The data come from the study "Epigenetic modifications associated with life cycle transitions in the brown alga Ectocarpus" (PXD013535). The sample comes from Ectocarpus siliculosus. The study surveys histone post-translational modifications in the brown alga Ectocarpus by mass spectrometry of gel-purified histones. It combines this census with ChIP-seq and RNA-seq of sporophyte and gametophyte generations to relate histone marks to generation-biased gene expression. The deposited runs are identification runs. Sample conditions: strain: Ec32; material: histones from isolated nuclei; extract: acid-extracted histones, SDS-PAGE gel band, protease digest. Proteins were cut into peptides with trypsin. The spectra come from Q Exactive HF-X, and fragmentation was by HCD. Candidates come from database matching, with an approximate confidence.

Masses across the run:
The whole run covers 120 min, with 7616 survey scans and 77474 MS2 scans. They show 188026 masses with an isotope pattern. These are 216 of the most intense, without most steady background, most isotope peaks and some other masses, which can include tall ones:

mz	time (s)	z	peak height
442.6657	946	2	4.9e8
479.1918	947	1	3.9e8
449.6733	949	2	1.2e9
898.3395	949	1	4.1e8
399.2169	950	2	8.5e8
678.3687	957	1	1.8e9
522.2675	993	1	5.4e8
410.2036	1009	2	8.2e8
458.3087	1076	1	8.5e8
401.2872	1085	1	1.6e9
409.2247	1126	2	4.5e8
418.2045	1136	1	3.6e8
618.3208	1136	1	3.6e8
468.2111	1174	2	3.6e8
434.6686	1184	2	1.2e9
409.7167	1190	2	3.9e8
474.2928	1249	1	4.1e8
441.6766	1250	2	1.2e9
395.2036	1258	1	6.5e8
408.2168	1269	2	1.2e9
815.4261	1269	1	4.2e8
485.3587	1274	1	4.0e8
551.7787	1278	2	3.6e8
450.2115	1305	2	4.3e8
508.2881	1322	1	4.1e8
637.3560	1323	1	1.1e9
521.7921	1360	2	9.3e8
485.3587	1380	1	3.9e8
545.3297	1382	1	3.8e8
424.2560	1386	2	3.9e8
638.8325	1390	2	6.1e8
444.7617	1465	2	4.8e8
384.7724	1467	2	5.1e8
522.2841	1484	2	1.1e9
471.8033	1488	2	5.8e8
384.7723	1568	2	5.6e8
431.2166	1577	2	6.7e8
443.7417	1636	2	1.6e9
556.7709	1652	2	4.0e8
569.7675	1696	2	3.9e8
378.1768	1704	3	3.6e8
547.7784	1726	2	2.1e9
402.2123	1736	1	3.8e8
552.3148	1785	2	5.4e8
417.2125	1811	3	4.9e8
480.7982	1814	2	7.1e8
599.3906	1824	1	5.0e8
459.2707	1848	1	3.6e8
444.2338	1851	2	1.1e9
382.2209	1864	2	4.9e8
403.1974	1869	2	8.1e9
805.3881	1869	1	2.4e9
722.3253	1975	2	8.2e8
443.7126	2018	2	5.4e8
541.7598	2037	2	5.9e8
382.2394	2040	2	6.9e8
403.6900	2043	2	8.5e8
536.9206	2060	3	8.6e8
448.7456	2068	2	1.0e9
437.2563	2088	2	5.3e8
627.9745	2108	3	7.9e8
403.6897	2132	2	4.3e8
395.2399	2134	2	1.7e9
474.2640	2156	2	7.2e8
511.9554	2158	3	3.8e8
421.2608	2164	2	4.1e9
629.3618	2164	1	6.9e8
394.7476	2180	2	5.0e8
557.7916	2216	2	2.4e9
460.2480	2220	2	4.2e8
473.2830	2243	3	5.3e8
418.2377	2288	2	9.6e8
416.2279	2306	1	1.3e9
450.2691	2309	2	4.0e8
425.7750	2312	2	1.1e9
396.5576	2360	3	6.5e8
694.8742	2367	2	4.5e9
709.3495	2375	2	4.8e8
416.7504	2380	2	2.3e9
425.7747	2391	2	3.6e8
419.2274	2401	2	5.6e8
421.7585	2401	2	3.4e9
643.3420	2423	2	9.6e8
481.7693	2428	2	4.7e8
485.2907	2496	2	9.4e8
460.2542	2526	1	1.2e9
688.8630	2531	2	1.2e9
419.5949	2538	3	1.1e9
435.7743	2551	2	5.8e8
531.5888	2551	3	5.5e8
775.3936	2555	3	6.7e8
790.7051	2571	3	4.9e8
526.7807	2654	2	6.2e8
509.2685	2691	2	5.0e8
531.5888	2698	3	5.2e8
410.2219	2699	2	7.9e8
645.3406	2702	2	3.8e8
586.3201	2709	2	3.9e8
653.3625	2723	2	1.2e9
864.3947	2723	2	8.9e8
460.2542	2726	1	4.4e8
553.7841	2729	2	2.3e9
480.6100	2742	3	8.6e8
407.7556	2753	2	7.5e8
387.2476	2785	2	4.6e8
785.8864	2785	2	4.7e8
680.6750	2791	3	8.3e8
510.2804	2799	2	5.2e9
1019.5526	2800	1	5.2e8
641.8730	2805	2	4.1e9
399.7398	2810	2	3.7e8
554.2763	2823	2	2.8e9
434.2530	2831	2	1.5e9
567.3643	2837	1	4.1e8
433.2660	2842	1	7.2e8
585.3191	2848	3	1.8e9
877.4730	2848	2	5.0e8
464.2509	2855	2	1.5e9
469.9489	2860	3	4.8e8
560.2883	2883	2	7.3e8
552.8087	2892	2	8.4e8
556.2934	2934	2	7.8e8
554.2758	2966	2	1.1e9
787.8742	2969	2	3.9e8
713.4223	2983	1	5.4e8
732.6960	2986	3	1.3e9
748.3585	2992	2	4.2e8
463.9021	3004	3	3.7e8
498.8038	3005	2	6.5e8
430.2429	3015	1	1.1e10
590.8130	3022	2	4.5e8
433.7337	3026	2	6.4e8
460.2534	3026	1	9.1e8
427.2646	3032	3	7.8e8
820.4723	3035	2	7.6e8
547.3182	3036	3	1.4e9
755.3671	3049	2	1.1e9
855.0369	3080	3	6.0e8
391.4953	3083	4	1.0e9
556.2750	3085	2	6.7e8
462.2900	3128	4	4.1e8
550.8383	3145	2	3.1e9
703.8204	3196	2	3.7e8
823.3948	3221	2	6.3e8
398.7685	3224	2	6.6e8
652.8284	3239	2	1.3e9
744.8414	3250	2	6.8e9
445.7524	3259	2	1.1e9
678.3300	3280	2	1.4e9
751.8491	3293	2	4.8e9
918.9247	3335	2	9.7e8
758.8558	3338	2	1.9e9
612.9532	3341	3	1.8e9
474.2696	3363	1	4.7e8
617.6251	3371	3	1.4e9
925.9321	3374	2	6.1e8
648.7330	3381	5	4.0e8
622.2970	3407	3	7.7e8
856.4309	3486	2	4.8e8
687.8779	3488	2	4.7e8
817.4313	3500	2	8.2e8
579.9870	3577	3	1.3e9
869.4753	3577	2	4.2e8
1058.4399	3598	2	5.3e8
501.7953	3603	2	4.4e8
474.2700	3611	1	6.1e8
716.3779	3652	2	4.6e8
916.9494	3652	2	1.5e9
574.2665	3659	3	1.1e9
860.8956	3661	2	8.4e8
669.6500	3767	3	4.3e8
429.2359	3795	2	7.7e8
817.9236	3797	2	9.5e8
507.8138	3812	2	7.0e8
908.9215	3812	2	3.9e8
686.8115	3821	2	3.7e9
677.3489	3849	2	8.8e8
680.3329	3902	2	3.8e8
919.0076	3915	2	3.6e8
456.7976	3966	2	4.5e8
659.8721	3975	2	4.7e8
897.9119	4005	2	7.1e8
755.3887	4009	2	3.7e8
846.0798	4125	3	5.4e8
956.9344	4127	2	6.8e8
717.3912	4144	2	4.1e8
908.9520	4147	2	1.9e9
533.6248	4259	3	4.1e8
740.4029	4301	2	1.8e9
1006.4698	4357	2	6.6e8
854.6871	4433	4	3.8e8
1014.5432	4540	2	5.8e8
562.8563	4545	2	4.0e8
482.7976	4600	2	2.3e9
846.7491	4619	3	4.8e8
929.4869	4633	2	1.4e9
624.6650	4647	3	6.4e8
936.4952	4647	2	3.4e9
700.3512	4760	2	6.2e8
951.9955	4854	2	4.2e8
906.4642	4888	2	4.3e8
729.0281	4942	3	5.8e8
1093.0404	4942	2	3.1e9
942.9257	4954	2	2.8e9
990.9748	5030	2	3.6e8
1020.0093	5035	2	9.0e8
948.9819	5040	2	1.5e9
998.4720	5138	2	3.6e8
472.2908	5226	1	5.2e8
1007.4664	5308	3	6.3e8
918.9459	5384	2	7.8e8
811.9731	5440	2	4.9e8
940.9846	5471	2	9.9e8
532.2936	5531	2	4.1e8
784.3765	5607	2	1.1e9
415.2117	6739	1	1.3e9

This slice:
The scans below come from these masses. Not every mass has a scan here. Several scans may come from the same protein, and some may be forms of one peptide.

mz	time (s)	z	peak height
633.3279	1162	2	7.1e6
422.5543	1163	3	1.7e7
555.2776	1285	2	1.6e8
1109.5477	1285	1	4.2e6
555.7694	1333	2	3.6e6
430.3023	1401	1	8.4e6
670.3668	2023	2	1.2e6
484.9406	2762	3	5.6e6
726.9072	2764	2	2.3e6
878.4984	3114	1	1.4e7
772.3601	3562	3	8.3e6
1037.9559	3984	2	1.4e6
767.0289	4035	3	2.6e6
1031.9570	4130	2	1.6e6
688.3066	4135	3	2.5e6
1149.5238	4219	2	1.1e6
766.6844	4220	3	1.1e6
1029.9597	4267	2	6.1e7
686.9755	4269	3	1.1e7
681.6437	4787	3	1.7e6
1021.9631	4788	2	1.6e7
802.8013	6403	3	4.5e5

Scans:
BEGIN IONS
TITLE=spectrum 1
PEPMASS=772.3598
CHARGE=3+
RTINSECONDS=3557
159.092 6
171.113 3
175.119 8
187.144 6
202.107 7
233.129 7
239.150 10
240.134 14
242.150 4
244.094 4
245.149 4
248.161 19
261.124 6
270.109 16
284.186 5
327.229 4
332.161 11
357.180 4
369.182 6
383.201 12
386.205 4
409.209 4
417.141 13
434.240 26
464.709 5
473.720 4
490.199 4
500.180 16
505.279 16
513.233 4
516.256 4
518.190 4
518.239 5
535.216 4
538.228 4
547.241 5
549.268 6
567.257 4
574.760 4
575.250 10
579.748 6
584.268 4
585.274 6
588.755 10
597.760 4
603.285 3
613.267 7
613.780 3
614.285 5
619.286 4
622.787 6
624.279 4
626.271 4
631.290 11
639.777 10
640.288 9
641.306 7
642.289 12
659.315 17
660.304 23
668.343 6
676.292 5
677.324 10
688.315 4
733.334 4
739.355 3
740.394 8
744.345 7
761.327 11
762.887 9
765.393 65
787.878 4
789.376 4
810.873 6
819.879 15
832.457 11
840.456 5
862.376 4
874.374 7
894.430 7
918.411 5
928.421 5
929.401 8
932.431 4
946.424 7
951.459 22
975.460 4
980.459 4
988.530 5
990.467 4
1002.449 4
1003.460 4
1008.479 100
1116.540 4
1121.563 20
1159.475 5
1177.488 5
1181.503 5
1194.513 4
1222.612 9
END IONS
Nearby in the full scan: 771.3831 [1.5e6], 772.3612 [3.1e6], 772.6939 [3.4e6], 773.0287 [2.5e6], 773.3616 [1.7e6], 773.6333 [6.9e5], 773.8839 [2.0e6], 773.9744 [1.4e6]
Fragment annotation: y2 +TK 248.16, y3 +W 434.24, y4 +A 505.28, y5 +Y 668.34, y6 +P 765.39, y6^2 383.20, y7 +E 894.43, y8 +G 951.46, y9 +G 1008.48, y10 +L 1121.56, y11 +T 1222.61, y15^2 819.88, b3 +QKE 386.21, b6 +GSF 677.32, b9 +PGD 946.42, b9^2 473.72, b10^2 +M[Oxidation] 547.24, b11 +T 1194.51, b11^2 597.76, y9-18 990.47, y15-64^2 787.88, y15-18^2 810.87, b2-18 239.15, b2-17 240.13, b3-17 369.18, b5-17 513.23, b6-18 659.32, b6-17 660.30, b9-18 928.42, b9-17 929.40, b9-18^2 464.71, b10-18^2 538.23, b11-17 1177.49, b11-18^2 588.76, int(LG) 171.11, int(PY-28) 233.13, int(GGE) 244.09, int(PY) 261.12, int(PGD) 270.11, int(SFP) 332.16, int(LGGE) 357.18, int(PGDM[Oxidation]) 417.14, int(PGDM[Oxidation]T) 518.19, int(PYAW) 518.24, int(PYAWT) 619.29, Imm-W 159.09
ID: QKEGSFPGDM[Oxidation]TLGGEPYAWTK
Assignment confidence: secure, 99%
From: Light harvesting complex protein (LHCP27, D7FKU2)

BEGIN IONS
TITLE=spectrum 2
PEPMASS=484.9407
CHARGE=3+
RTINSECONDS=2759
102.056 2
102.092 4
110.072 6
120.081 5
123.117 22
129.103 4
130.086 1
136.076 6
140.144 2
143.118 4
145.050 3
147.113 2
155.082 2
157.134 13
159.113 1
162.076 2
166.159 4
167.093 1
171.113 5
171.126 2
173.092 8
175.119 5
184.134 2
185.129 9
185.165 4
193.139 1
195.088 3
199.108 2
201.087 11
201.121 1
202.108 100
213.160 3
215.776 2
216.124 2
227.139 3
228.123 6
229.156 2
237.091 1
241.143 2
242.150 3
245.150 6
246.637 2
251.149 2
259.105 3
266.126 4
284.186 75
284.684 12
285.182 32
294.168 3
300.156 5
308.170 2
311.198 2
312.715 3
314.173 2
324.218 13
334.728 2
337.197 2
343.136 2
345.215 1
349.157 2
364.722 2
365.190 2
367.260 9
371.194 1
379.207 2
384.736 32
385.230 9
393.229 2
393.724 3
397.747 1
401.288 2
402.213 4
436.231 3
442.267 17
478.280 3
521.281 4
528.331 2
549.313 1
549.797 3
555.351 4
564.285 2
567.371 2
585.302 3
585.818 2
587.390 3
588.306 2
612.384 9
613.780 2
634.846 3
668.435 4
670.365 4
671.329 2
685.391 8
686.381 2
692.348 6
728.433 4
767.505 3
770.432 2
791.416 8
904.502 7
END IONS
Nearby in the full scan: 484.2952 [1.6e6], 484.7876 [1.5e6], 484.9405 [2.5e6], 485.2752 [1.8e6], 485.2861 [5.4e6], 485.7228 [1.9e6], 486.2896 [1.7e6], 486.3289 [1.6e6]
Fragment annotation: y1 +R 175.12, y3 +NF 436.23, y4 +Q 564.29, y5 +Q 692.35, y6 +V 791.42, y7 +L 904.50, y8^2 +H 521.28, y9^2 +G 549.80, y11^2 +VA 634.85, y12^2 +A 670.37, b2 +LA 185.13, b6 549.31, a2 157.13, Imm-H 110.07, Imm-F 120.08
ID: LAVAGHLVQQNFR
Assignment confidence: probable, 90%
From: Light harvesting complex protein (LHCP27, D7FKU2)
Looks chimeric with: AEVLLPPTK [z=2] - y1 147.11, b2 201.09, b3 300.16, y3 345.22, y4 442.27, y5 555.35, y6 668.44, y7 767.51

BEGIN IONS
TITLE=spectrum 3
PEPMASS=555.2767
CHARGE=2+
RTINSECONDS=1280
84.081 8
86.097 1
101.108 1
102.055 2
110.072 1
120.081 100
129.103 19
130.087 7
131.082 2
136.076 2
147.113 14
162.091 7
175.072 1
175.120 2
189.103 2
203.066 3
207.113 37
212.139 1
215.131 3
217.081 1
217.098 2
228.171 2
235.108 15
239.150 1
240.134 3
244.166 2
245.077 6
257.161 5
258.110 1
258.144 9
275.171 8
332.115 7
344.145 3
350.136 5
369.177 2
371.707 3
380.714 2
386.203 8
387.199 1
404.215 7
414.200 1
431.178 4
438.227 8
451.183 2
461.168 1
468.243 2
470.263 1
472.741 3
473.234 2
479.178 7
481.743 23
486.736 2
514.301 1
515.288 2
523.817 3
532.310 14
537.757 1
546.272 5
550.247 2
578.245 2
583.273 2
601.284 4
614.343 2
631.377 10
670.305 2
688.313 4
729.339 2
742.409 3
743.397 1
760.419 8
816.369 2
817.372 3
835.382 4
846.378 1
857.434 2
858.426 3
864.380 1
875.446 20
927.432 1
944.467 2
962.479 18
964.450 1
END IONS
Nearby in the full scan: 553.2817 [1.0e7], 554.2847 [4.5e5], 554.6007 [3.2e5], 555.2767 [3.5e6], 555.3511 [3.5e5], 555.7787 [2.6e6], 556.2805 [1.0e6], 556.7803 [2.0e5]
Fragment annotation: y1 +K 147.11, y2 +Q 275.17, y3 +E 404.22, y4 +K 532.31, y5 +V 631.38, y6 +E 760.42, y6^2 380.71, y7 +D 875.45, y7^2 438.23, y8 +S 962.48, y8^2 481.74, b2 +FS 235.11, b3 +D 350.14, b4 +E 479.18, b5 +V 578.25, b7 +KE 835.38, y1-18 129.10, y1-17 130.09, y2-18 257.16, y2-17 258.14, y3-18 386.20, y4-18 514.30, y6-18 742.41, y6-17 743.40, y6-18^2 371.71, y7-18 857.43, y7-17 858.43, y8-18 944.47, y8-18^2 472.74, y8-17^2 473.23, b2-18 217.10, b4-18 461.17, b7-18 817.37, a2 207.11, a4 451.18, a5 550.25, prec-18^2 546.27, int(SD-28) 175.07, int(SD) 203.07, int(DE-28) 217.08, int(VK) 228.17, int(DE) 245.08, int(EQ) 258.11, int(DEV) 344.15, int(SDEV) 431.18, Imm-K-17 84.08, Imm-K 101.11, Imm-E 102.06, Imm-F 120.08
ID: FSDEVKEQK
Assignment confidence: secure, 99%
From: Light harvesting complex protein (LHCP27, D7FKU2)

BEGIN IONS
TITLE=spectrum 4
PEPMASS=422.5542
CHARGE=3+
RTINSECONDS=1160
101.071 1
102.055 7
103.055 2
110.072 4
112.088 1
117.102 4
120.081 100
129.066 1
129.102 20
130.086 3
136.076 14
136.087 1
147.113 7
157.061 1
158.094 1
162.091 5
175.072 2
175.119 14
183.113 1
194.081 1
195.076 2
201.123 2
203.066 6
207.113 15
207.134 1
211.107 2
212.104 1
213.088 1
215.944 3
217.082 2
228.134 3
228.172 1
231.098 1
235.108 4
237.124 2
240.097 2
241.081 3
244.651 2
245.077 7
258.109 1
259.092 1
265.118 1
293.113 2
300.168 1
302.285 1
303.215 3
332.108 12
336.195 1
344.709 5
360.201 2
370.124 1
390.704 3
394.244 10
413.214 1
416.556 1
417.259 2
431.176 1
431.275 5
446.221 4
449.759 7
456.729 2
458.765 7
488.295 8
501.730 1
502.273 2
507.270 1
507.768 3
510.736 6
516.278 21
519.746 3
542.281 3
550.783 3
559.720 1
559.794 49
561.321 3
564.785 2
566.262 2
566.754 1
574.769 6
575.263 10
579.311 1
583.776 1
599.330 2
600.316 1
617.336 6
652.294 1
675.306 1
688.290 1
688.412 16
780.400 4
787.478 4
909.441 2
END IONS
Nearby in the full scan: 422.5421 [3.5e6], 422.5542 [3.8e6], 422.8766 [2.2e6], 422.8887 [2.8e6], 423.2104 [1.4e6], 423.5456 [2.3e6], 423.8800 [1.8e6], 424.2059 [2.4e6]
Compared with scan 3, this peptide measures about 156.10 Da heavier. Shared peaks include scan 3's b2. Shifted by that mass, divided by the ion's charge: that scan's y1 to 303.22 (y2 here), y2 to 431.28 (y3 here), y4 to 688.41 (y5 here), y5 to 787.48 (y6 here), y6^2 to 458.77 (y7^2 here).
Fragment annotation: y1 +R 175.12, y2 +K 303.22, y3 +Q 431.28, y5 +KE 688.41, y5^2 344.71, y6 +V 787.48, y6^2 394.24, y7^2 +E 458.77, y8^2 +D 516.28, y9^2 +S 559.79, b2 +FS 235.11, y1-17 158.09, y5-17^2 336.20, y7-18^2 449.76, y8-18^2 507.27, y8-17^2 507.77, a2 207.11, prec-18^3 416.56, int(SD-28) 175.07, int(SD) 203.07, int(DE-28) 217.08, int(VK) 228.17, int(EQ-18) 240.10, int(DE) 245.08, int(EQ) 258.11, int(SDE) 332.11, int(SDEV) 431.18, Imm-Q 101.07, Imm-E 102.06, Imm-R-17 112.09, Imm-F 120.08
ID: FSDEVKEQKR
Assignment confidence: secure, 99%
From: Light harvesting complex protein (LHCP27, D7FKU2)
Looks chimeric with: VQEEYEANRK [z=3] - y1 147.11, b2 228.13, y3 417.26, y4 488.30, y5 617.34, y6 780.40, y7 909.44

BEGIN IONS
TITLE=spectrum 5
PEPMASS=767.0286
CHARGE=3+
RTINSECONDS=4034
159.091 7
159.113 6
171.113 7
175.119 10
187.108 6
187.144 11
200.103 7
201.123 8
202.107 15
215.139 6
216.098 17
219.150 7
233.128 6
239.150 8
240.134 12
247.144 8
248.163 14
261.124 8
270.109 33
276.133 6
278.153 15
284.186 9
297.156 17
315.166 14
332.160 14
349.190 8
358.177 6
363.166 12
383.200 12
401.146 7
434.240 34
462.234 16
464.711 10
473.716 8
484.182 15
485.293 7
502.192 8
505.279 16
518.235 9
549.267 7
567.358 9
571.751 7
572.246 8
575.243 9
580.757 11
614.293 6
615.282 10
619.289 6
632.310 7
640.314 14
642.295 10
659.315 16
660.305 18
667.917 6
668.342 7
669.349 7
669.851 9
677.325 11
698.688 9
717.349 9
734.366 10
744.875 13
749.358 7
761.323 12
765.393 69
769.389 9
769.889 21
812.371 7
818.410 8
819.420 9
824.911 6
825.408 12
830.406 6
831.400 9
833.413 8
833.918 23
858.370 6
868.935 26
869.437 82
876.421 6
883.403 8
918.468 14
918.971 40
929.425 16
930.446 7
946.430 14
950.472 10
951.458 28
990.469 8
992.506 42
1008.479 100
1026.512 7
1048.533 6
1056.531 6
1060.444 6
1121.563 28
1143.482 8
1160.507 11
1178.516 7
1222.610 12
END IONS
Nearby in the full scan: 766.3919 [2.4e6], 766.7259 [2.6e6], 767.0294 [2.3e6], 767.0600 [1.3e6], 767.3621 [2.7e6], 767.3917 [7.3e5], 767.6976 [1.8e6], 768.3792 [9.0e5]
Relative to scan 1, the neutral mass is about 15.99 Da lighter. The peaks in common include that scan's y4, y5, y6, y6^2, y8, y9, y10 and y11. Shifted by that mass: scan 1's b11 to 1178.52.
Fragment annotation: y2 +TK 248.16, y3 +W 434.24, y4 +A 505.28, y5 +Y 668.34, y6 +P 765.39, y6^2 383.20, y8 +GE 951.46, y9 +G 1008.48, y10 +L 1121.56, y11 +T 1222.61, b6 677.33, b8 +PG 831.40, b9 +D 946.43, b9^2 473.72, b11 +MT 1178.52, y7-18 876.42, y9-18 990.47, b2-18 239.15, b2-17 240.13, b6-18 659.32, b6-17 660.31, b9-18^2 464.71, b10-17 1060.44, b11-18 1160.51, b11-18^2 580.76, int(PGD) 270.11, int(KEG-18) 297.16, int(KEG) 315.17, int(SFP) 332.16, int(PGDM) 401.15, int(PGDMTL) 615.28, int(PYAWT) 619.29, Imm-W 159.09
ID: QKEGSFPGDMTLGGEPYAWTK
Assignment confidence: secure, 99%
From: Light harvesting complex protein (LHCP27, D7FKU2)

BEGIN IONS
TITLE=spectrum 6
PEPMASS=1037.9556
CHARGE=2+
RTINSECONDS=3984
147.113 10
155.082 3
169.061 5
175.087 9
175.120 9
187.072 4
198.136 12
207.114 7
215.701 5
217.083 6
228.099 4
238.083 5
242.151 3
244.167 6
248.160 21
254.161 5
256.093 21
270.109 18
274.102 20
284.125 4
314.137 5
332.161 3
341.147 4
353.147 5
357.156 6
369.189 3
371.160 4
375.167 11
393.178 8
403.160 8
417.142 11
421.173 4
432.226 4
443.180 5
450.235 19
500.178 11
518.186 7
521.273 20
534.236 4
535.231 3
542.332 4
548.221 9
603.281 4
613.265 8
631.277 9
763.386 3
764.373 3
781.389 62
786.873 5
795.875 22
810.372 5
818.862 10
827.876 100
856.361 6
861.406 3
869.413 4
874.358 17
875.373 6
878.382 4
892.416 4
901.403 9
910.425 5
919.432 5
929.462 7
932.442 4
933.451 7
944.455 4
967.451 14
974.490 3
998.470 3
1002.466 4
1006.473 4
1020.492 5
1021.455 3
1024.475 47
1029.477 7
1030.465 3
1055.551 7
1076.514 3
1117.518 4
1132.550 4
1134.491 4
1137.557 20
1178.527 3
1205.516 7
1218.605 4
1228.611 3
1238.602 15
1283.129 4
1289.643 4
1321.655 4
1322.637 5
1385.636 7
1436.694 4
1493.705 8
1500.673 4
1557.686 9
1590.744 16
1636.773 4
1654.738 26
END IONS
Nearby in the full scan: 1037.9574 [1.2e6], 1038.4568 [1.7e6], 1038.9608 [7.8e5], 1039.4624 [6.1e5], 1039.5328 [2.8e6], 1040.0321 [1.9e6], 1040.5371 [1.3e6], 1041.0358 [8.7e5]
Fragment annotation: y1 +K 147.11, y2 +T 248.16, y3 +W[Oxidation] 450.24, y4 +A 521.27, y6 +PY 781.39, y7 +E 910.43, y8 +G 967.45, y9 +G 1024.48, y10 +L 1137.56, y11 +T 1238.60, y12 +M[Oxidation] 1385.64, y13 +D 1500.67, y14 +G 1557.69, y15 +P 1654.74, y15^2 827.88, y16^2 +F 901.40, b2 +EG 187.07, b3 +S 274.10, b4 +F 421.17, y3-18 432.23, y6-18 763.39, y7-18 892.42, y9-18 1006.47, y15-64 1590.74, y15-64^2 795.88, y15-18^2 818.86, y16-64^2 869.41, b2-18 169.06, b3-18 256.09, b4-18 403.16, b9-64 874.36, a4 393.18, int(PG) 155.08, int(PGD) 270.11, int(GEP) 284.13, int(SFP) 332.16, int(GGEP) 341.15, int(AW[Oxidation]T-18) 357.16, int(AW[Oxidation]T) 375.17, int(PGDM[Oxidation]) 417.14, int(PYAW[Oxidation]) 534.24, int(PGDM[Oxidation]TL) 631.28
ID: EGSFPGDM[Oxidation]TLGGEPYAW[Oxidation]TK
Assignment confidence: probable, 90%
From: Light harvesting complex protein (LHCP27, D7FKU2)

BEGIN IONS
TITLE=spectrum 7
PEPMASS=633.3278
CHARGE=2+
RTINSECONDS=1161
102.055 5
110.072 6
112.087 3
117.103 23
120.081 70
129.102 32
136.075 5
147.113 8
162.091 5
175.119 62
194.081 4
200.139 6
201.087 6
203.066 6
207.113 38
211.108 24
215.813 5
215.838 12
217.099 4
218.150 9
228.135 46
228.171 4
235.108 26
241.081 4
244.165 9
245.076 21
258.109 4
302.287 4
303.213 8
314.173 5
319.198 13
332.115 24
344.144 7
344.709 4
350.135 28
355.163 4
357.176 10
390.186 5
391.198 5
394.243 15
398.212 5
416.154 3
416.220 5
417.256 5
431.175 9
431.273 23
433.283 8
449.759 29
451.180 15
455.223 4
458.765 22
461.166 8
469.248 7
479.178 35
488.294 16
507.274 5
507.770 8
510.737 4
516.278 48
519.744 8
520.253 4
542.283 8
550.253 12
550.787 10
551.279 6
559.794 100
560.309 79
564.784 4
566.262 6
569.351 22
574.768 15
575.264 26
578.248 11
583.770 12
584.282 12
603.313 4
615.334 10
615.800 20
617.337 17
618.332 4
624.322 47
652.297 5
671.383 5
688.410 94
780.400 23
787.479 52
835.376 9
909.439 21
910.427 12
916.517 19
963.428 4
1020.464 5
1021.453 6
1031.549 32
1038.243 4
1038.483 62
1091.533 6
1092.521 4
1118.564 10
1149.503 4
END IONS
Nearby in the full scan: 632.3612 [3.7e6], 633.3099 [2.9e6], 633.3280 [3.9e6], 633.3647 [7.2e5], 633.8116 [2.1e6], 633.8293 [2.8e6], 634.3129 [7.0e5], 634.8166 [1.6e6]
Same neutral mass as scan 4, in a different charge state and at about the same time. Shared peaks include that scan's y3, y5, y5^2, y6, y6^2, y7^2, y8^2 and y9^2.
Fragment annotation: y1 +R 175.12, y2 +K 303.21, y3 +Q 431.27, y5 +KE 688.41, y5^2 344.71, y6 +V 787.48, y6^2 394.24, y7 +E 916.52, y7^2 458.77, y8 +D 1031.55, y8^2 516.28, y9^2 +S 559.79, b2 +FS 235.11, b3 +D 350.14, b4 +E 479.18, b5 +V 578.25, b7 +KE 835.38, b9 +QK 1091.53, y5-17 671.38, y7-18^2 449.76, y8-18^2 507.27, y8-17^2 507.77, y9-18^2 550.79, y9-17^2 551.28, b2-18 217.10, b4-18 461.17, a2 207.11, a4 451.18, a5 550.25, prec-18^2 624.32, int(SD) 203.07, int(VK) 228.17, int(DE) 245.08, int(EQ) 258.11, int(DEV) 344.14, int(SDEV) 431.18, Imm-E 102.06, Imm-R-17 112.09, Imm-F 120.08
ID: FSDEVKEQKR
Assignment confidence: secure, 99%
From: Light harvesting complex protein (LHCP27, D7FKU2)
Looks chimeric with: VQEEYEANRK [z=2] - y1 147.11, b2 228.14, b3 357.18, y3 417.26, y4 488.29, y5 617.34, y6 780.40, y7 909.44, y8 1038.48

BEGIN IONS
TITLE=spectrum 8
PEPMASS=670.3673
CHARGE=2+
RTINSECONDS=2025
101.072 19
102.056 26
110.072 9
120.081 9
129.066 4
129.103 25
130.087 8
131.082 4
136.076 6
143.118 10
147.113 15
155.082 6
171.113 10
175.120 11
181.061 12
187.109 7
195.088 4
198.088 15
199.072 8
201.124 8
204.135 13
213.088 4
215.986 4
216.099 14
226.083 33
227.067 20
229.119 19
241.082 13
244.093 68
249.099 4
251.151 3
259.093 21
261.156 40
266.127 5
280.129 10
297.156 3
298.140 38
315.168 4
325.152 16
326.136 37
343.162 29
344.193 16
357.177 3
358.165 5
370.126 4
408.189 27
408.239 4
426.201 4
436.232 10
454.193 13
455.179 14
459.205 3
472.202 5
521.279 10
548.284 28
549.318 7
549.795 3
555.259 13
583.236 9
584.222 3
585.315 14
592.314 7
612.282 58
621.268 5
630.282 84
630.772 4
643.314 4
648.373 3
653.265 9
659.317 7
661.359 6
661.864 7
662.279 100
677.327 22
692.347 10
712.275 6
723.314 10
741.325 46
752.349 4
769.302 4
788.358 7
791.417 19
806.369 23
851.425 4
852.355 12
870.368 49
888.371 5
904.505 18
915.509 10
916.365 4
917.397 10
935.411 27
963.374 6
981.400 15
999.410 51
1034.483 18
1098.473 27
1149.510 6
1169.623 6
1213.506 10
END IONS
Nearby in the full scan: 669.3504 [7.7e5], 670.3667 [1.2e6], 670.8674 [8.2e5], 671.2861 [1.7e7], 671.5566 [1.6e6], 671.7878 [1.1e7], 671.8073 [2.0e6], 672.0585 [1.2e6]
Compared with scan 2, this peptide measures about 113.08 Da lighter. Recurring here: that scan's y1, y5, y6, y8^2 and y9^2. Shifted by that mass: that scan's b6 to 436.23 (b5 here).
Fragment annotation: y1 +R 175.12, y5 692.35, y6 +V 791.42, y8^2 +HL 521.28, y9^2 +G 549.80, y10 +A 1169.62, y10^2 585.32, b2 +AV 171.11, b5 +AGH 436.23, b6 +L 549.32, b9 +VQQ 904.51, a2 143.12, a5 408.24, prec-18^2 661.36, prec-17^2 661.86, Imm-Q 101.07, Imm-H 110.07, Imm-F 120.08
ID: AVAGHLVQQNFR
Assignment confidence: favoured, 75%
From: Light harvesting complex protein (LHCP27, D7FKU2), if the peptide is right

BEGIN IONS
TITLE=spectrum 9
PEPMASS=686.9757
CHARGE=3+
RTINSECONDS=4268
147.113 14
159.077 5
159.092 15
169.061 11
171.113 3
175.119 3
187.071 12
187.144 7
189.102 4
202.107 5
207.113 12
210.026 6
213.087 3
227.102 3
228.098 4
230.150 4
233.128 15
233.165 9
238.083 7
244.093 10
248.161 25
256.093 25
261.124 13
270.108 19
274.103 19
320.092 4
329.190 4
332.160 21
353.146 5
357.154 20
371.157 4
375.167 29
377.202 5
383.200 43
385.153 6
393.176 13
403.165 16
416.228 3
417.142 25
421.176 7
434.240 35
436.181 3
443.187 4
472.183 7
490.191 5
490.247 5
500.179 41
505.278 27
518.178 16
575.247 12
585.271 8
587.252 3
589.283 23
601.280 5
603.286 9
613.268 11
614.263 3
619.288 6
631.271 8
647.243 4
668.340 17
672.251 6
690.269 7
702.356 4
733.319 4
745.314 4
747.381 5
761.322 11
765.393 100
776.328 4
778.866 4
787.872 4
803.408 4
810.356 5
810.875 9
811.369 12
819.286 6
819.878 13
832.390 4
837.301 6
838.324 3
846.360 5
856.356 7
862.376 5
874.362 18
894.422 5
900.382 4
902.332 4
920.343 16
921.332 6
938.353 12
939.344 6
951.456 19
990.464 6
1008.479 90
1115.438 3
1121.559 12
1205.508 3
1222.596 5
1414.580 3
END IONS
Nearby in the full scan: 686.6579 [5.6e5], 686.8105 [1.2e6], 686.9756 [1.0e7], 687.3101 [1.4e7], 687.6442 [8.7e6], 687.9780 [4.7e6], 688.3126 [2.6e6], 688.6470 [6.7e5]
Against scan 6, this peptide measures about 15.99 Da lighter. Shared peaks include that scan's b2, b3, b4, y1 and y2. Shifted by that mass: scan 6's y3 to 434.24, y4 to 505.28, y6 to 765.39, y8 to 951.46, y9 to 1008.48.
Fragment annotation: y1 +K 147.11, y2 +T 248.16, y3 +W 434.24, y4 +A 505.28, y5 +Y 668.34, y6 +P 765.39, y6^2 383.20, y8 +GE 951.46, y9 +G 1008.48, y10 +L 1121.56, y11 +T 1222.60, y15^2 819.88, b2 +EG 187.07, b3 +S 274.10, b4 +F 421.18, b6 +PG 575.25, b7 +D 690.27, b8 +M[Oxidation] 837.30, b9 +T 938.35, y2-18 230.15, y3-18 416.23, y6-18 747.38, y9-18 990.46, y15-64^2 787.87, y15-18^2 810.88, y15-17^2 811.37, b2-18 169.06, b3-18 256.09, b4-18 403.17, b9-64 874.36, b9-18 920.34, a2 159.08, a4 393.18, int(LG) 171.11, int(EP) 227.10, int(PY-28) 233.13, int(GGE) 244.09, int(PY) 261.12, int(PGD) 270.11, int(GDM[Oxidation]) 320.09, int(SFP) 332.16, int(PGDM[Oxidation]) 417.14, int(PYAWT) 619.29, int(PGDM[Oxidation]TL) 631.27, Imm-W 159.09
ID: EGSFPGDM[Oxidation]TLGGEPYAWTK
Assignment confidence: secure, 99%
From: Light harvesting complex protein (LHCP27, D7FKU2)

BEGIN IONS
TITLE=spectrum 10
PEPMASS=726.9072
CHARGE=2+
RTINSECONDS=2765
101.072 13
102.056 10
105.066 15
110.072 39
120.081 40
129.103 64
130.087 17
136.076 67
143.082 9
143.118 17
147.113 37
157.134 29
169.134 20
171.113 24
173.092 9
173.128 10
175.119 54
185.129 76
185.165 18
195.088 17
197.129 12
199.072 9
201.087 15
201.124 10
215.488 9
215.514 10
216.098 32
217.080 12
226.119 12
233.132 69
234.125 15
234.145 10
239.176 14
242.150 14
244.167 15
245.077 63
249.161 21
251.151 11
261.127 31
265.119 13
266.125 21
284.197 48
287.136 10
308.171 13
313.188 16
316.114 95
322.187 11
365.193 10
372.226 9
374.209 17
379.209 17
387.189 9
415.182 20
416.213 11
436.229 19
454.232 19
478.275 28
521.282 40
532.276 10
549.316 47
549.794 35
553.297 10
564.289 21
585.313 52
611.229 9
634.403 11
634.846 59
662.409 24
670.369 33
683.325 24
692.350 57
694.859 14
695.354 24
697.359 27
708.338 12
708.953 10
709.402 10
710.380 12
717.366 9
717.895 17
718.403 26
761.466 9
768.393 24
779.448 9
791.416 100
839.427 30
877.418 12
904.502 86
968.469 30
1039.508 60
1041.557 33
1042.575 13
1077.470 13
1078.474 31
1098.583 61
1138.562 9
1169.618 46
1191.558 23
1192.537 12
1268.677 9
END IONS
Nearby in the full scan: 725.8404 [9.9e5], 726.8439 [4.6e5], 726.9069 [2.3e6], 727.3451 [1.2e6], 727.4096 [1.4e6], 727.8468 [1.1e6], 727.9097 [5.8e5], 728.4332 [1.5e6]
The same neutral mass as scan 2, at another charge and at about the same time. Recurring here: that scan's y4, y5, y6, y7, y8^2, y9^2, y11^2 and y12^2.
Fragment annotation: y1 +R 175.12, y2 +F 322.19, y3 +N 436.23, y4 +Q 564.29, y5 +Q 692.35, y6 +V 791.42, y7 +L 904.50, y8 +H 1041.56, y8^2 521.28, y9 +G 1098.58, y9^2 549.79, y10 +A 1169.62, y10^2 585.31, y11 +V 1268.68, y11^2 634.85, y12^2 +A 670.37, b2 +LA 185.13, b3 +V 284.20, b6 +AGH 549.32, b8 +LV 761.47, a2 157.13, prec-18^2 717.90, int(AV-28) 143.12, int(AV) 171.11, int(GH) 195.09, int(AVA) 242.15, int(HL) 251.15, int(AGH) 266.13, int(GHL) 308.17, int(VAGH) 365.19, int(AGHL) 379.21, int(HLVQ) 478.28, Imm-Q 101.07, Imm-H 110.07, Imm-F 120.08, prec-18^2 iso1 718.40
ID: LAVAGHLVQQNFR
Assignment confidence: secure, 99%
From: Light harvesting complex protein (LHCP27, D7FKU2)

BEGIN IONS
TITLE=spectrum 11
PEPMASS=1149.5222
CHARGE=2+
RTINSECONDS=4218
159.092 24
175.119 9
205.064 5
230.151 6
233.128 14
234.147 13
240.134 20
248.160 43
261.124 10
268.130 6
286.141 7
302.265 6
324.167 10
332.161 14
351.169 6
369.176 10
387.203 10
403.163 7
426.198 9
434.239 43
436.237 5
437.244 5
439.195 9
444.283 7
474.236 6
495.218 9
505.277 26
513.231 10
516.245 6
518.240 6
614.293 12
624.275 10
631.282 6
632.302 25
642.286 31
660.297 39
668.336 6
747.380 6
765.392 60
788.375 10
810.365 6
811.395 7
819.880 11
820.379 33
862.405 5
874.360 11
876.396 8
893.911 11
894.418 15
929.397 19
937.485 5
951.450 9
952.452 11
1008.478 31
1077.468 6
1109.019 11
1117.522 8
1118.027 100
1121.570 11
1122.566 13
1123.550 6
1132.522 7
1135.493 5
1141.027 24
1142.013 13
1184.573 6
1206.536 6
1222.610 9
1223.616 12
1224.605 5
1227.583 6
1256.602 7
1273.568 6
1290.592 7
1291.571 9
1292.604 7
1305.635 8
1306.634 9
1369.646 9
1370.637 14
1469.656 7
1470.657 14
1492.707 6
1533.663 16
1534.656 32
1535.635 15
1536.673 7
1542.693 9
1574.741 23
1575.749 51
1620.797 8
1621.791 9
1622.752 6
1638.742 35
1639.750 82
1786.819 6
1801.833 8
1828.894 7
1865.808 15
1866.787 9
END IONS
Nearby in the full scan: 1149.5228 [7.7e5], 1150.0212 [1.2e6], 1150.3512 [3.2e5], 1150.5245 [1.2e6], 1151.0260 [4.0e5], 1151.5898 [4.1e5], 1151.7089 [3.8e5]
Relative to scan 1, this peptide measures about 17.03 Da lighter. The peaks in common include scan 1's y4, y5, y6, y8, y9, y10, y11 and y15^2. Moved by the same mass: scan 1's b3 to 369.18, b6 to 660.30, b9 to 929.40.
Fragment annotation: y2 +TK 248.16, y3 +W 434.24, y4 +A 505.28, y5 +Y 668.34, y6 +P 765.39, y8 +GE 951.45, y9 +G 1008.48, y10 +L 1121.57, y11 +T 1222.61, y12 +M[Oxidation] 1369.65, y15 +PGD 1638.74, y15^2 819.88, b2 +[Gln->pyro-Glu]-QK 240.13, b3 +E 369.18, b4 +G 426.20, b5 +S 513.23, b6 +F 660.30, b9 +PGD 929.40, b15 1533.66, y2-18 230.15, y6-18 747.38, y15-64 1574.74, b3-18 351.17, b5-18 495.22, b6-18 642.29, b15-64 1469.66, a6 632.30, prec-64^2 1117.52, int(SFP) 332.16, int(PYAW) 518.24, Imm-W 159.09, y8 iso1 952.45, y10 iso1 1122.57, y11 iso1 1223.62
ID: [Gln->pyro-Glu]-QKEGSFPGDM[Oxidation]TLGGEPYAWTK
Assignment confidence: secure, 99%
From: Light harvesting complex protein (LHCP27, D7FKU2)

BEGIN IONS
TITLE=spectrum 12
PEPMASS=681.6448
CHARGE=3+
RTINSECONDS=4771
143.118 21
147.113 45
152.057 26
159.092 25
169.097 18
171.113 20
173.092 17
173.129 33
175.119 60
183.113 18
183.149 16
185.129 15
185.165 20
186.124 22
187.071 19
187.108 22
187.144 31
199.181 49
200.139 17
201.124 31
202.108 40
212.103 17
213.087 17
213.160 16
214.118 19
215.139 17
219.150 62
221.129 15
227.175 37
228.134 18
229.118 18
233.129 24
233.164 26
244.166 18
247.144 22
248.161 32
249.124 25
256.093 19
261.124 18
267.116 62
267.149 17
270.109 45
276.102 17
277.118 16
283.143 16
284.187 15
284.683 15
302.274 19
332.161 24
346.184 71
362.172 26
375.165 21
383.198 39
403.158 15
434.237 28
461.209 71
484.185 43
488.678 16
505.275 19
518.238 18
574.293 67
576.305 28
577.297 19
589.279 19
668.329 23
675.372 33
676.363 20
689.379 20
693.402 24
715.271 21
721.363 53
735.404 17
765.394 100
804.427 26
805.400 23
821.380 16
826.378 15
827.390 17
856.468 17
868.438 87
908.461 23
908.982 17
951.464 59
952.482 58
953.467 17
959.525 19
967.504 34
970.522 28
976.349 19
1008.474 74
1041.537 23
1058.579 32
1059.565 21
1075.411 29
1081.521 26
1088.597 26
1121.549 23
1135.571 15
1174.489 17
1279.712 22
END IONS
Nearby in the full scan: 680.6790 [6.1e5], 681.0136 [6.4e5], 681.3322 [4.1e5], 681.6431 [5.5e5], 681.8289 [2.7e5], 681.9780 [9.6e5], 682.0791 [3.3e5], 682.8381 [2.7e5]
Compared with scan 9, this peptide measures about 15.99 Da lighter. The peaks in common include scan 9's y3, y4, y5, y6, y6^2, y8, y9 and y10.
Fragment annotation: y1 +K 147.11, y2 +T 248.16, y3 +W 434.24, y4 +A 505.28, y5 +Y 668.33, y6 +P 765.39, y6^2 383.20, y8 +GE 951.46, y9 +G 1008.47, y10 +L 1121.55, b2 +EG 187.07, b3-18 256.09, b4-18 403.16, Imm-W 159.09
ID: EGSFPGDMTLGGEPYAWTK
Assignment confidence: secure, 99%
From: Light harvesting complex protein (LHCP27, D7FKU2)

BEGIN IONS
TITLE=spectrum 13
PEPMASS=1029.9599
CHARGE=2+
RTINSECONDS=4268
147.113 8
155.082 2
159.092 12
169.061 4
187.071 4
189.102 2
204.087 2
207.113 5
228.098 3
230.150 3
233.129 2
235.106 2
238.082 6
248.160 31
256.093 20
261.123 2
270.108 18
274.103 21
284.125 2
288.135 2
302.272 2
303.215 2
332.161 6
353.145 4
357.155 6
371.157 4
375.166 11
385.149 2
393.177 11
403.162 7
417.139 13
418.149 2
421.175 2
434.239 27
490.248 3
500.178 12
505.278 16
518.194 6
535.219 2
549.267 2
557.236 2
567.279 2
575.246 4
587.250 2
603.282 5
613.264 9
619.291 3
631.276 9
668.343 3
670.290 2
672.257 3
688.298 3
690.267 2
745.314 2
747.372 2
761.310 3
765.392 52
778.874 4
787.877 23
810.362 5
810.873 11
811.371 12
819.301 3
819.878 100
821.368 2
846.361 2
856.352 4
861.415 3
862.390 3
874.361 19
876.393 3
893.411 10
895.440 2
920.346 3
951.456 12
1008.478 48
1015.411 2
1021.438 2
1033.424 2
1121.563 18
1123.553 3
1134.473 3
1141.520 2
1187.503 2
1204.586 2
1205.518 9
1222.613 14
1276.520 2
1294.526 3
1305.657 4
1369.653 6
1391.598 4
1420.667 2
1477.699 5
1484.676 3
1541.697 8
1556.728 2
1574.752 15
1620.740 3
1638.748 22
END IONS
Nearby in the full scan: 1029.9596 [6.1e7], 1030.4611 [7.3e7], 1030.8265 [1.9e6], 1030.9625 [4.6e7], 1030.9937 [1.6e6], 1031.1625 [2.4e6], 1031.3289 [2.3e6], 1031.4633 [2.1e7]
Same neutral mass as scan 9, in a different charge state and at about the same time. The peaks in common include that scan's y4, y5, y6, y8, y9, y10, y11 and y15^2.
Fragment annotation: y1 +K 147.11, y2 +T 248.16, y3 +W 434.24, y4 +A 505.28, y5 +Y 668.34, y6 +P 765.39, y8 +GE 951.46, y9 +G 1008.48, y10 +L 1121.56, y11 +T 1222.61, y12 +M[Oxidation] 1369.65, y13 +D 1484.68, y14 +G 1541.70, y15 +P 1638.75, y15^2 819.88, y16^2 +F 893.41, b2 +EG 187.07, b3 +S 274.10, b4 +F 421.18, b6 +PG 575.25, b7 +D 690.27, b13 1294.53, y2-18 230.15, y13-64 1420.67, y14-64 1477.70, y15-64 1574.75, y15-18 1620.74, y15-64^2 787.88, y15-18^2 810.87, y15-17^2 811.37, y16-64^2 861.42, b2-18 169.06, b3-18 256.09, b4-18 403.16, b6-18 557.24, b7-18 672.26, b8-18 819.30, b9-64 874.36, b9-18 920.35, b10-18 1033.42, b13-18 1276.52, a4 393.18, prec-17^2 1021.44, int(PG) 155.08, int(SF-28) 207.11, int(PY-28) 233.13, int(SF) 235.11, int(PY) 261.12, int(PGD) 270.11, int(GEP) 284.13, int(WT) 288.14, int(SFP) 332.16, int(PGDM[Oxidation]T) 518.19, int(PYAWT) 619.29, int(PGDM[Oxidation]TL) 631.28, Imm-W 159.09
ID: EGSFPGDM[Oxidation]TLGGEPYAWTK
Assignment confidence: secure, 99%
From: Light harvesting complex protein (LHCP27, D7FKU2)

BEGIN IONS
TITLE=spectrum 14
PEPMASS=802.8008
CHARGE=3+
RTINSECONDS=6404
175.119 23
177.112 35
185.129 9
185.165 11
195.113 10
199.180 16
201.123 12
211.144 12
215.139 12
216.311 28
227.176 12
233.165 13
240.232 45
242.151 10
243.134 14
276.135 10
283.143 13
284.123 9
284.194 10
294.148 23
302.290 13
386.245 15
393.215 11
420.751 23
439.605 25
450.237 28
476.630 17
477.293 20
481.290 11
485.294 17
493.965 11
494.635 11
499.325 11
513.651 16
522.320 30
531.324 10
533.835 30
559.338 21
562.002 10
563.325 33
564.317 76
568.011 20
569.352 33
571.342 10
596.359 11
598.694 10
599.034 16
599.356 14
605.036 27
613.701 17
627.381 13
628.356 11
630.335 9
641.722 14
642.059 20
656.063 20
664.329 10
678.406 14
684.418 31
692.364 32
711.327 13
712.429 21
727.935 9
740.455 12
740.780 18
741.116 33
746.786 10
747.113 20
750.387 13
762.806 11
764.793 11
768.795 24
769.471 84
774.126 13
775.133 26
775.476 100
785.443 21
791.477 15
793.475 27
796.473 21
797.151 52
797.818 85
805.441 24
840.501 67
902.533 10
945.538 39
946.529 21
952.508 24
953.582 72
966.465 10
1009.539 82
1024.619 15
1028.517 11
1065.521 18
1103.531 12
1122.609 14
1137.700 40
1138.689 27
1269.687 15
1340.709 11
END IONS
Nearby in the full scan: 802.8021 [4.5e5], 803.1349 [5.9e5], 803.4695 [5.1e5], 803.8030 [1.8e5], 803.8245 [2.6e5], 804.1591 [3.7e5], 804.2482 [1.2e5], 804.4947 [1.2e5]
Fragment annotation: y2 +M[Oxidation]K 294.15, y3 +V 393.22, y4 +G 450.24, y5 +I 563.33, y6 +E 692.36, y7 +L 805.44, y8 +F 952.51, y9 +G 1009.54, y10 +I 1122.61, y11 +F 1269.69, y12 +A 1340.71, b2 +IP 211.14, b7 712.43, b8 +Q 840.50, b9 +I 953.58, b11 +IA 1137.70, y2-18 276.14, y5-64 499.33, y9-64 945.54, int(ALG) 242.15, int(LGL) 284.19, int(PALGLF) 599.36
ID: IPALGLFQIIAFIGFLEIGVM[Oxidation]K
Assignment confidence: secure, 98%
From: Light harvesting complex protein (LHCP27, D7FKU2)

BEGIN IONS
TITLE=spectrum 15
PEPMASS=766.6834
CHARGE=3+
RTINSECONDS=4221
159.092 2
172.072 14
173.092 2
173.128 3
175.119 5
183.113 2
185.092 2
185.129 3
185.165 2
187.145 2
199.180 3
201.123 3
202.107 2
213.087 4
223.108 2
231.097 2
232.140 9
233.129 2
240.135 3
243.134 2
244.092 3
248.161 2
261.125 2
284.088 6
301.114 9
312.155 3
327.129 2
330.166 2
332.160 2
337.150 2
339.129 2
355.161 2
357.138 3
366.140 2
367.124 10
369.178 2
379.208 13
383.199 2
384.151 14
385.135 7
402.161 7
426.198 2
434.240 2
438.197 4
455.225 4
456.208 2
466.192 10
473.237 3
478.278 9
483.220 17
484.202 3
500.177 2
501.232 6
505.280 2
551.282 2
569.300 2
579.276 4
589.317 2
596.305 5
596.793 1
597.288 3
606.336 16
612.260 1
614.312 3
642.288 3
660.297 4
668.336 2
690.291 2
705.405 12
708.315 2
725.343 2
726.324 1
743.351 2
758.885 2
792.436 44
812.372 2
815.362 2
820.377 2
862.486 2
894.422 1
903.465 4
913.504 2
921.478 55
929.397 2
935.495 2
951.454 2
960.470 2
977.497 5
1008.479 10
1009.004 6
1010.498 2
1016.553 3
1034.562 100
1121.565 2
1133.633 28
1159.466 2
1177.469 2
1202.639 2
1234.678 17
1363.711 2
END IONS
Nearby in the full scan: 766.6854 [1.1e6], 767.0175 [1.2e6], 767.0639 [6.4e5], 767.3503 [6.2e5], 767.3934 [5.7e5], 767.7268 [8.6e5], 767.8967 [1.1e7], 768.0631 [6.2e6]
The same neutral mass as scan 11, at another charge and at about the same time. Recurring here: that scan's b9, y2, y3, y4, y5, y8, y9 and y10.
Fragment annotation: y2 +TK 248.16, y3 +W 434.24, y4 +A 505.28, y5 +Y 668.34, y6^2 +P 383.20, y7 +E 894.42, y8 +G 951.45, y9 +G 1008.48, y10 +L 1121.57, b2 +[Gln->pyro-Glu]-QK 240.14, b3 +E 369.18, b3^2 185.09, b4 +G 426.20, b6 +SF 660.30, b9 +PGD 929.40, b11 +M[Oxidation]T 1177.47, b2-17 223.11, b6-18 642.29, b11-18 1159.47, Imm-W 159.09
ID: [Gln->pyro-Glu]-QKEGSFPGDM[Oxidation]TLGGEPYAWTK
Assignment confidence: probable, 90%
From: Light harvesting complex protein (LHCP27, D7FKU2)

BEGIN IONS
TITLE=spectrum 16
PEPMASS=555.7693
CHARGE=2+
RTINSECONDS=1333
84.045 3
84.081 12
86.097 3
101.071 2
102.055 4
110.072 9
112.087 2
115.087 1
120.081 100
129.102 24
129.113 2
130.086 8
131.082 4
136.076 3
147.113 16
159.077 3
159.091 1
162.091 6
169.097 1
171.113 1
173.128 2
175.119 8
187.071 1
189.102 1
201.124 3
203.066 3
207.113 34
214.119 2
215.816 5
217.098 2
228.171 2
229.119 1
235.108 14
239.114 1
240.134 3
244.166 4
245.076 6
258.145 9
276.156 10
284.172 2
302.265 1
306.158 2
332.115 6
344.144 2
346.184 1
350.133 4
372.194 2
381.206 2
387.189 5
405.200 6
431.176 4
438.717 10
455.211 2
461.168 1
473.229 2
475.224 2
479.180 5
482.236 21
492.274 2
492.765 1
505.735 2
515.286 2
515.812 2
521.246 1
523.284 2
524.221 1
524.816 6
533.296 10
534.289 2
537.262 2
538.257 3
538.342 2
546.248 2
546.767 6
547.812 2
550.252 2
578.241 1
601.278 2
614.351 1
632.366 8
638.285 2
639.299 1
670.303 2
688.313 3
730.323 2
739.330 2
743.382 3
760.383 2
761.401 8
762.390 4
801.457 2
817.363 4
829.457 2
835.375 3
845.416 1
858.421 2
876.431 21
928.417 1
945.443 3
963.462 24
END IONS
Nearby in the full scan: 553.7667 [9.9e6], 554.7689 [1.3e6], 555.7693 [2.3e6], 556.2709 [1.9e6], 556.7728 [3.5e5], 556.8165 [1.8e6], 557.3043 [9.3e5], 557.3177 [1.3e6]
Relative to scan 3, this peptide measures about 0.99 Da heavier. Recurring here: that scan's b2, b3, b4, b5, b7 and y1. Shifted by that mass: that scan's y2 to 276.16, y3 to 405.20, y4 to 533.30, y5 to 632.37, y6 to 761.40.
Fragment annotation: y1 +K 147.11, y2 +Q[Deamidated] 276.16, y3 +E 405.20, y4 +K 533.30, y5 +V 632.37, y6 +E 761.40, y6^2 381.21, y7 +D 876.43, y7^2 438.72, y8 +S 963.46, y8^2 482.24, b2 +FS 235.11, b3 +D 350.13, b4 +E 479.18, b5 +V 578.24, b7 +KE 835.38, y1-18 129.10, y1-17 130.09, y3-18 387.19, y4-18 515.29, y4-18^2 258.15, y5-18 614.35, y6-18 743.38, y6-18^2 372.19, y7-18 858.42, y8-18 945.44, y8-18^2 473.23, b2-18 217.10, b4-18 461.17, b7-18 817.36, a2 207.11, a5 550.25, prec-18^2 546.77, int(EV-28) 201.12, int(SD) 203.07, int(VK) 228.17, int(EV) 229.12, int(DE) 245.08, int(DEV) 344.14, int(SDEV) 431.18, Imm-E-18 84.05, Imm-K-17 84.08, Imm-E 102.06, Imm-F 120.08
ID: FSDEVKEQ[Deamidated]K
Assignment confidence: secure, 99%
From: Light harvesting complex protein (LHCP27, D7FKU2)

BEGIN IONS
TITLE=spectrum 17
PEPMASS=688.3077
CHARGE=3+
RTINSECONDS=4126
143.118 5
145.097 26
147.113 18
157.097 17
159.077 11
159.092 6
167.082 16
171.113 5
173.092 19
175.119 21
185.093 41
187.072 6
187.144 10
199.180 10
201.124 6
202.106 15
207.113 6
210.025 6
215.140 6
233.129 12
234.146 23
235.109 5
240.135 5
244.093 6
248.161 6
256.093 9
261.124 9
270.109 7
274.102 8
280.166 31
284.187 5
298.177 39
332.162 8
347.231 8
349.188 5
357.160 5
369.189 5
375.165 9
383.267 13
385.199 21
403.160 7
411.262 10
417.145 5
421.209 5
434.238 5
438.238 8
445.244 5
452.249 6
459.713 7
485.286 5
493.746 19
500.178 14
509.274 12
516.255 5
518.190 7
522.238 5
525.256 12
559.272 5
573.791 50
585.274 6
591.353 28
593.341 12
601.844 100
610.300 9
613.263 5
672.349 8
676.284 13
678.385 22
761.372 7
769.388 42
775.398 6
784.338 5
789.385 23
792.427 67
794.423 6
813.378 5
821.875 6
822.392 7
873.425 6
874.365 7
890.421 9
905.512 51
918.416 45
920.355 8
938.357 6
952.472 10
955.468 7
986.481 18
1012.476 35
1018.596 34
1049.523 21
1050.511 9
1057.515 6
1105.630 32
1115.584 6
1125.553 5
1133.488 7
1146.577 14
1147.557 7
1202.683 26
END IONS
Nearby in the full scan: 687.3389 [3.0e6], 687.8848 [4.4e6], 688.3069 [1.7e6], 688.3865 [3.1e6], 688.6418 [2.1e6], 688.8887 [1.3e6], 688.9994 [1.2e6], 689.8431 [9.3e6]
Fragment annotation: y1 +K 147.11, y2 +T 248.16, y3 +W[Trp->Kynurenin] 438.24, y4 +A 509.27, y6 +PY 769.39, y6^2 385.20, y9 +GGE 1012.48, y10 +L 1125.55, y15^2 821.88, b2 +EG 187.07, b3 +S 274.10, b9 938.36, y3-17 421.21, b3-18 256.09, b4-18 403.16, b9-18 920.36, a2 159.08, Imm-W 159.09
ID: EGSFP[Oxidation]GDMTLGGEPYAW[Trp->Kynurenin]TK
Assignment confidence: uncertain, 45%
Not ruled out: EGSFPGDM[Oxidation]TLGGEPYAW[Trp->Kynurenin]TK [uncertain, 45%]
The site of the modification is ambiguous.
From: Light harvesting complex protein (LHCP27, D7FKU2)

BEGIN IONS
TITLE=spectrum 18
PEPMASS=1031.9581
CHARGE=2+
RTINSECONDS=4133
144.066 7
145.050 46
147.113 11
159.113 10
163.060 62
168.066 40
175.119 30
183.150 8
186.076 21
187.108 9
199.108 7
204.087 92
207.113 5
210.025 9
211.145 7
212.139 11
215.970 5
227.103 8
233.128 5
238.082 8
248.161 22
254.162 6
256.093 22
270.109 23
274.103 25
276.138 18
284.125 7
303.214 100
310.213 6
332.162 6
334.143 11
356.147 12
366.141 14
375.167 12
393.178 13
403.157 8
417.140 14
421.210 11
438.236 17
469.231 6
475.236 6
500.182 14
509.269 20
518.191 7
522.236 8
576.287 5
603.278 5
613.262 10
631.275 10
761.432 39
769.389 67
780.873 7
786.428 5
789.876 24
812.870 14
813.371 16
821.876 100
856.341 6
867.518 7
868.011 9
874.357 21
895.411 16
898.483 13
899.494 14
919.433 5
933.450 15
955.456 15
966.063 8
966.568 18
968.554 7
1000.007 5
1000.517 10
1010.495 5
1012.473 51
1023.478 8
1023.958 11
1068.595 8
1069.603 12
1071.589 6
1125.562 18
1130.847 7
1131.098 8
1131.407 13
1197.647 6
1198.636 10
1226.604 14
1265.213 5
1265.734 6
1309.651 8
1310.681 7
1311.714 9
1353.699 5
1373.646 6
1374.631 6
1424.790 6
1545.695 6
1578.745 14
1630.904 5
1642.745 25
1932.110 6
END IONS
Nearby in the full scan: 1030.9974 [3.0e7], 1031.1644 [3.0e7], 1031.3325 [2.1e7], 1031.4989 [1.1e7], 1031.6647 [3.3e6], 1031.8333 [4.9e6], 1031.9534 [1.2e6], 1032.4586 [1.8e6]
Compared with scan 9, the neutral mass is about 4.00 Da heavier. Recurring here: scan 9's b3, y1 and y2. Shifted by that mass: that scan's y3 to 438.24, y4 to 509.27, y6 to 769.39, y8 to 955.46, y9 to 1012.47.
Fragment annotation: y1 +K 147.11, y2 +T 248.16, y3 +W[Trp->Kynurenin] 438.24, y4 +A 509.27, y6 +PY 769.39, y8 +GE 955.46, y9 +G 1012.47, y10 +L 1125.56, y11 +T 1226.60, y12 +M[Oxidation] 1373.65, y14 +GD 1545.70, y15 +P 1642.75, y15^2 821.88, y16^2 +F 895.41, b3 +EGS 274.10, y3-17 421.21, y12-64 1309.65, y15-64 1578.75, y15-64^2 789.88, y15-18^2 812.87, y15-17^2 813.37, b3-18 256.09, b4-18 403.16, b9-64 874.36, int(PGD) 270.11, int(GEP) 284.13, int(SFP) 332.16, int(PGDM[Oxidation]T) 518.19, int(PYAW[Trp->Kynurenin]) 522.24, int(PGDM[Oxidation]TL) 631.28
ID: EGSFPGDM[Oxidation]TLGGEPYAW[Trp->Kynurenin]TK
Assignment confidence: probable, 90%
From: Light harvesting complex protein (LHCP27, D7FKU2)

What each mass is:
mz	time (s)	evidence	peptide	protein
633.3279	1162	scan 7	FSDEVKEQKR	LHCP27
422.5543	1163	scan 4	FSDEVKEQKR	LHCP27
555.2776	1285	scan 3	FSDEVKEQK	LHCP27
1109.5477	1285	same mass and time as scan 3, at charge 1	FSDEVKEQK	LHCP27
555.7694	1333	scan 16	FSDEVKEQ[Deamidated]K	LHCP27
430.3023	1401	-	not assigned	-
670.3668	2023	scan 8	AVAGHLVQQNFR (uncertain)	LHCP27, if the peptide is right
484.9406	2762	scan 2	LAVAGHLVQQNFR	LHCP27
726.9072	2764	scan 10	LAVAGHLVQQNFR	LHCP27
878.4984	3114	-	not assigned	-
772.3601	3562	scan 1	QKEGSFPGDM[Oxidation]TLGGEPYAWTK	LHCP27
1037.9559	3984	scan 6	EGSFPGDM[Oxidation]TLGGEPYAW[Oxidation]TK	LHCP27
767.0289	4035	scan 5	QKEGSFPGDMTLGGEPYAWTK	LHCP27
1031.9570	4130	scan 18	EGSFPGDM[Oxidation]TLGGEPYAW[Trp->Kynurenin]TK	LHCP27
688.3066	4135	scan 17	EGSFP[Oxidation]GDMTLGGEPYAW[Trp->Kynurenin]TK (site uncertain)	LHCP27
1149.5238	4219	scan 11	[Gln->pyro-Glu]-QKEGSFPGDM[Oxidation]TLGGEPYAWTK	LHCP27
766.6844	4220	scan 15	[Gln->pyro-Glu]-QKEGSFPGDM[Oxidation]TLGGEPYAWTK	LHCP27
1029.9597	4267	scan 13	EGSFPGDM[Oxidation]TLGGEPYAWTK	LHCP27
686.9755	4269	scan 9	EGSFPGDM[Oxidation]TLGGEPYAWTK	LHCP27
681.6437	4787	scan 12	EGSFPGDMTLGGEPYAWTK	LHCP27
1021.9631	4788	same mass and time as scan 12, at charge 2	EGSFPGDMTLGGEPYAWTK	LHCP27
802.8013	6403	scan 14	IPALGLFQIIAFIGFLEIGVM[Oxidation]K	LHCP27

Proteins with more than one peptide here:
- Scans 1, 2, 3, 4, 5, 6, 7, 9, 10, 11, 12, 13, 14, 15, 16, 17 and 18: 6 peptides of Light harvesting complex protein (LHCP27, D7FKU2). These scans cover residues 2-14 and 40-92 of its 133 residues. Scan 8 may belong here too.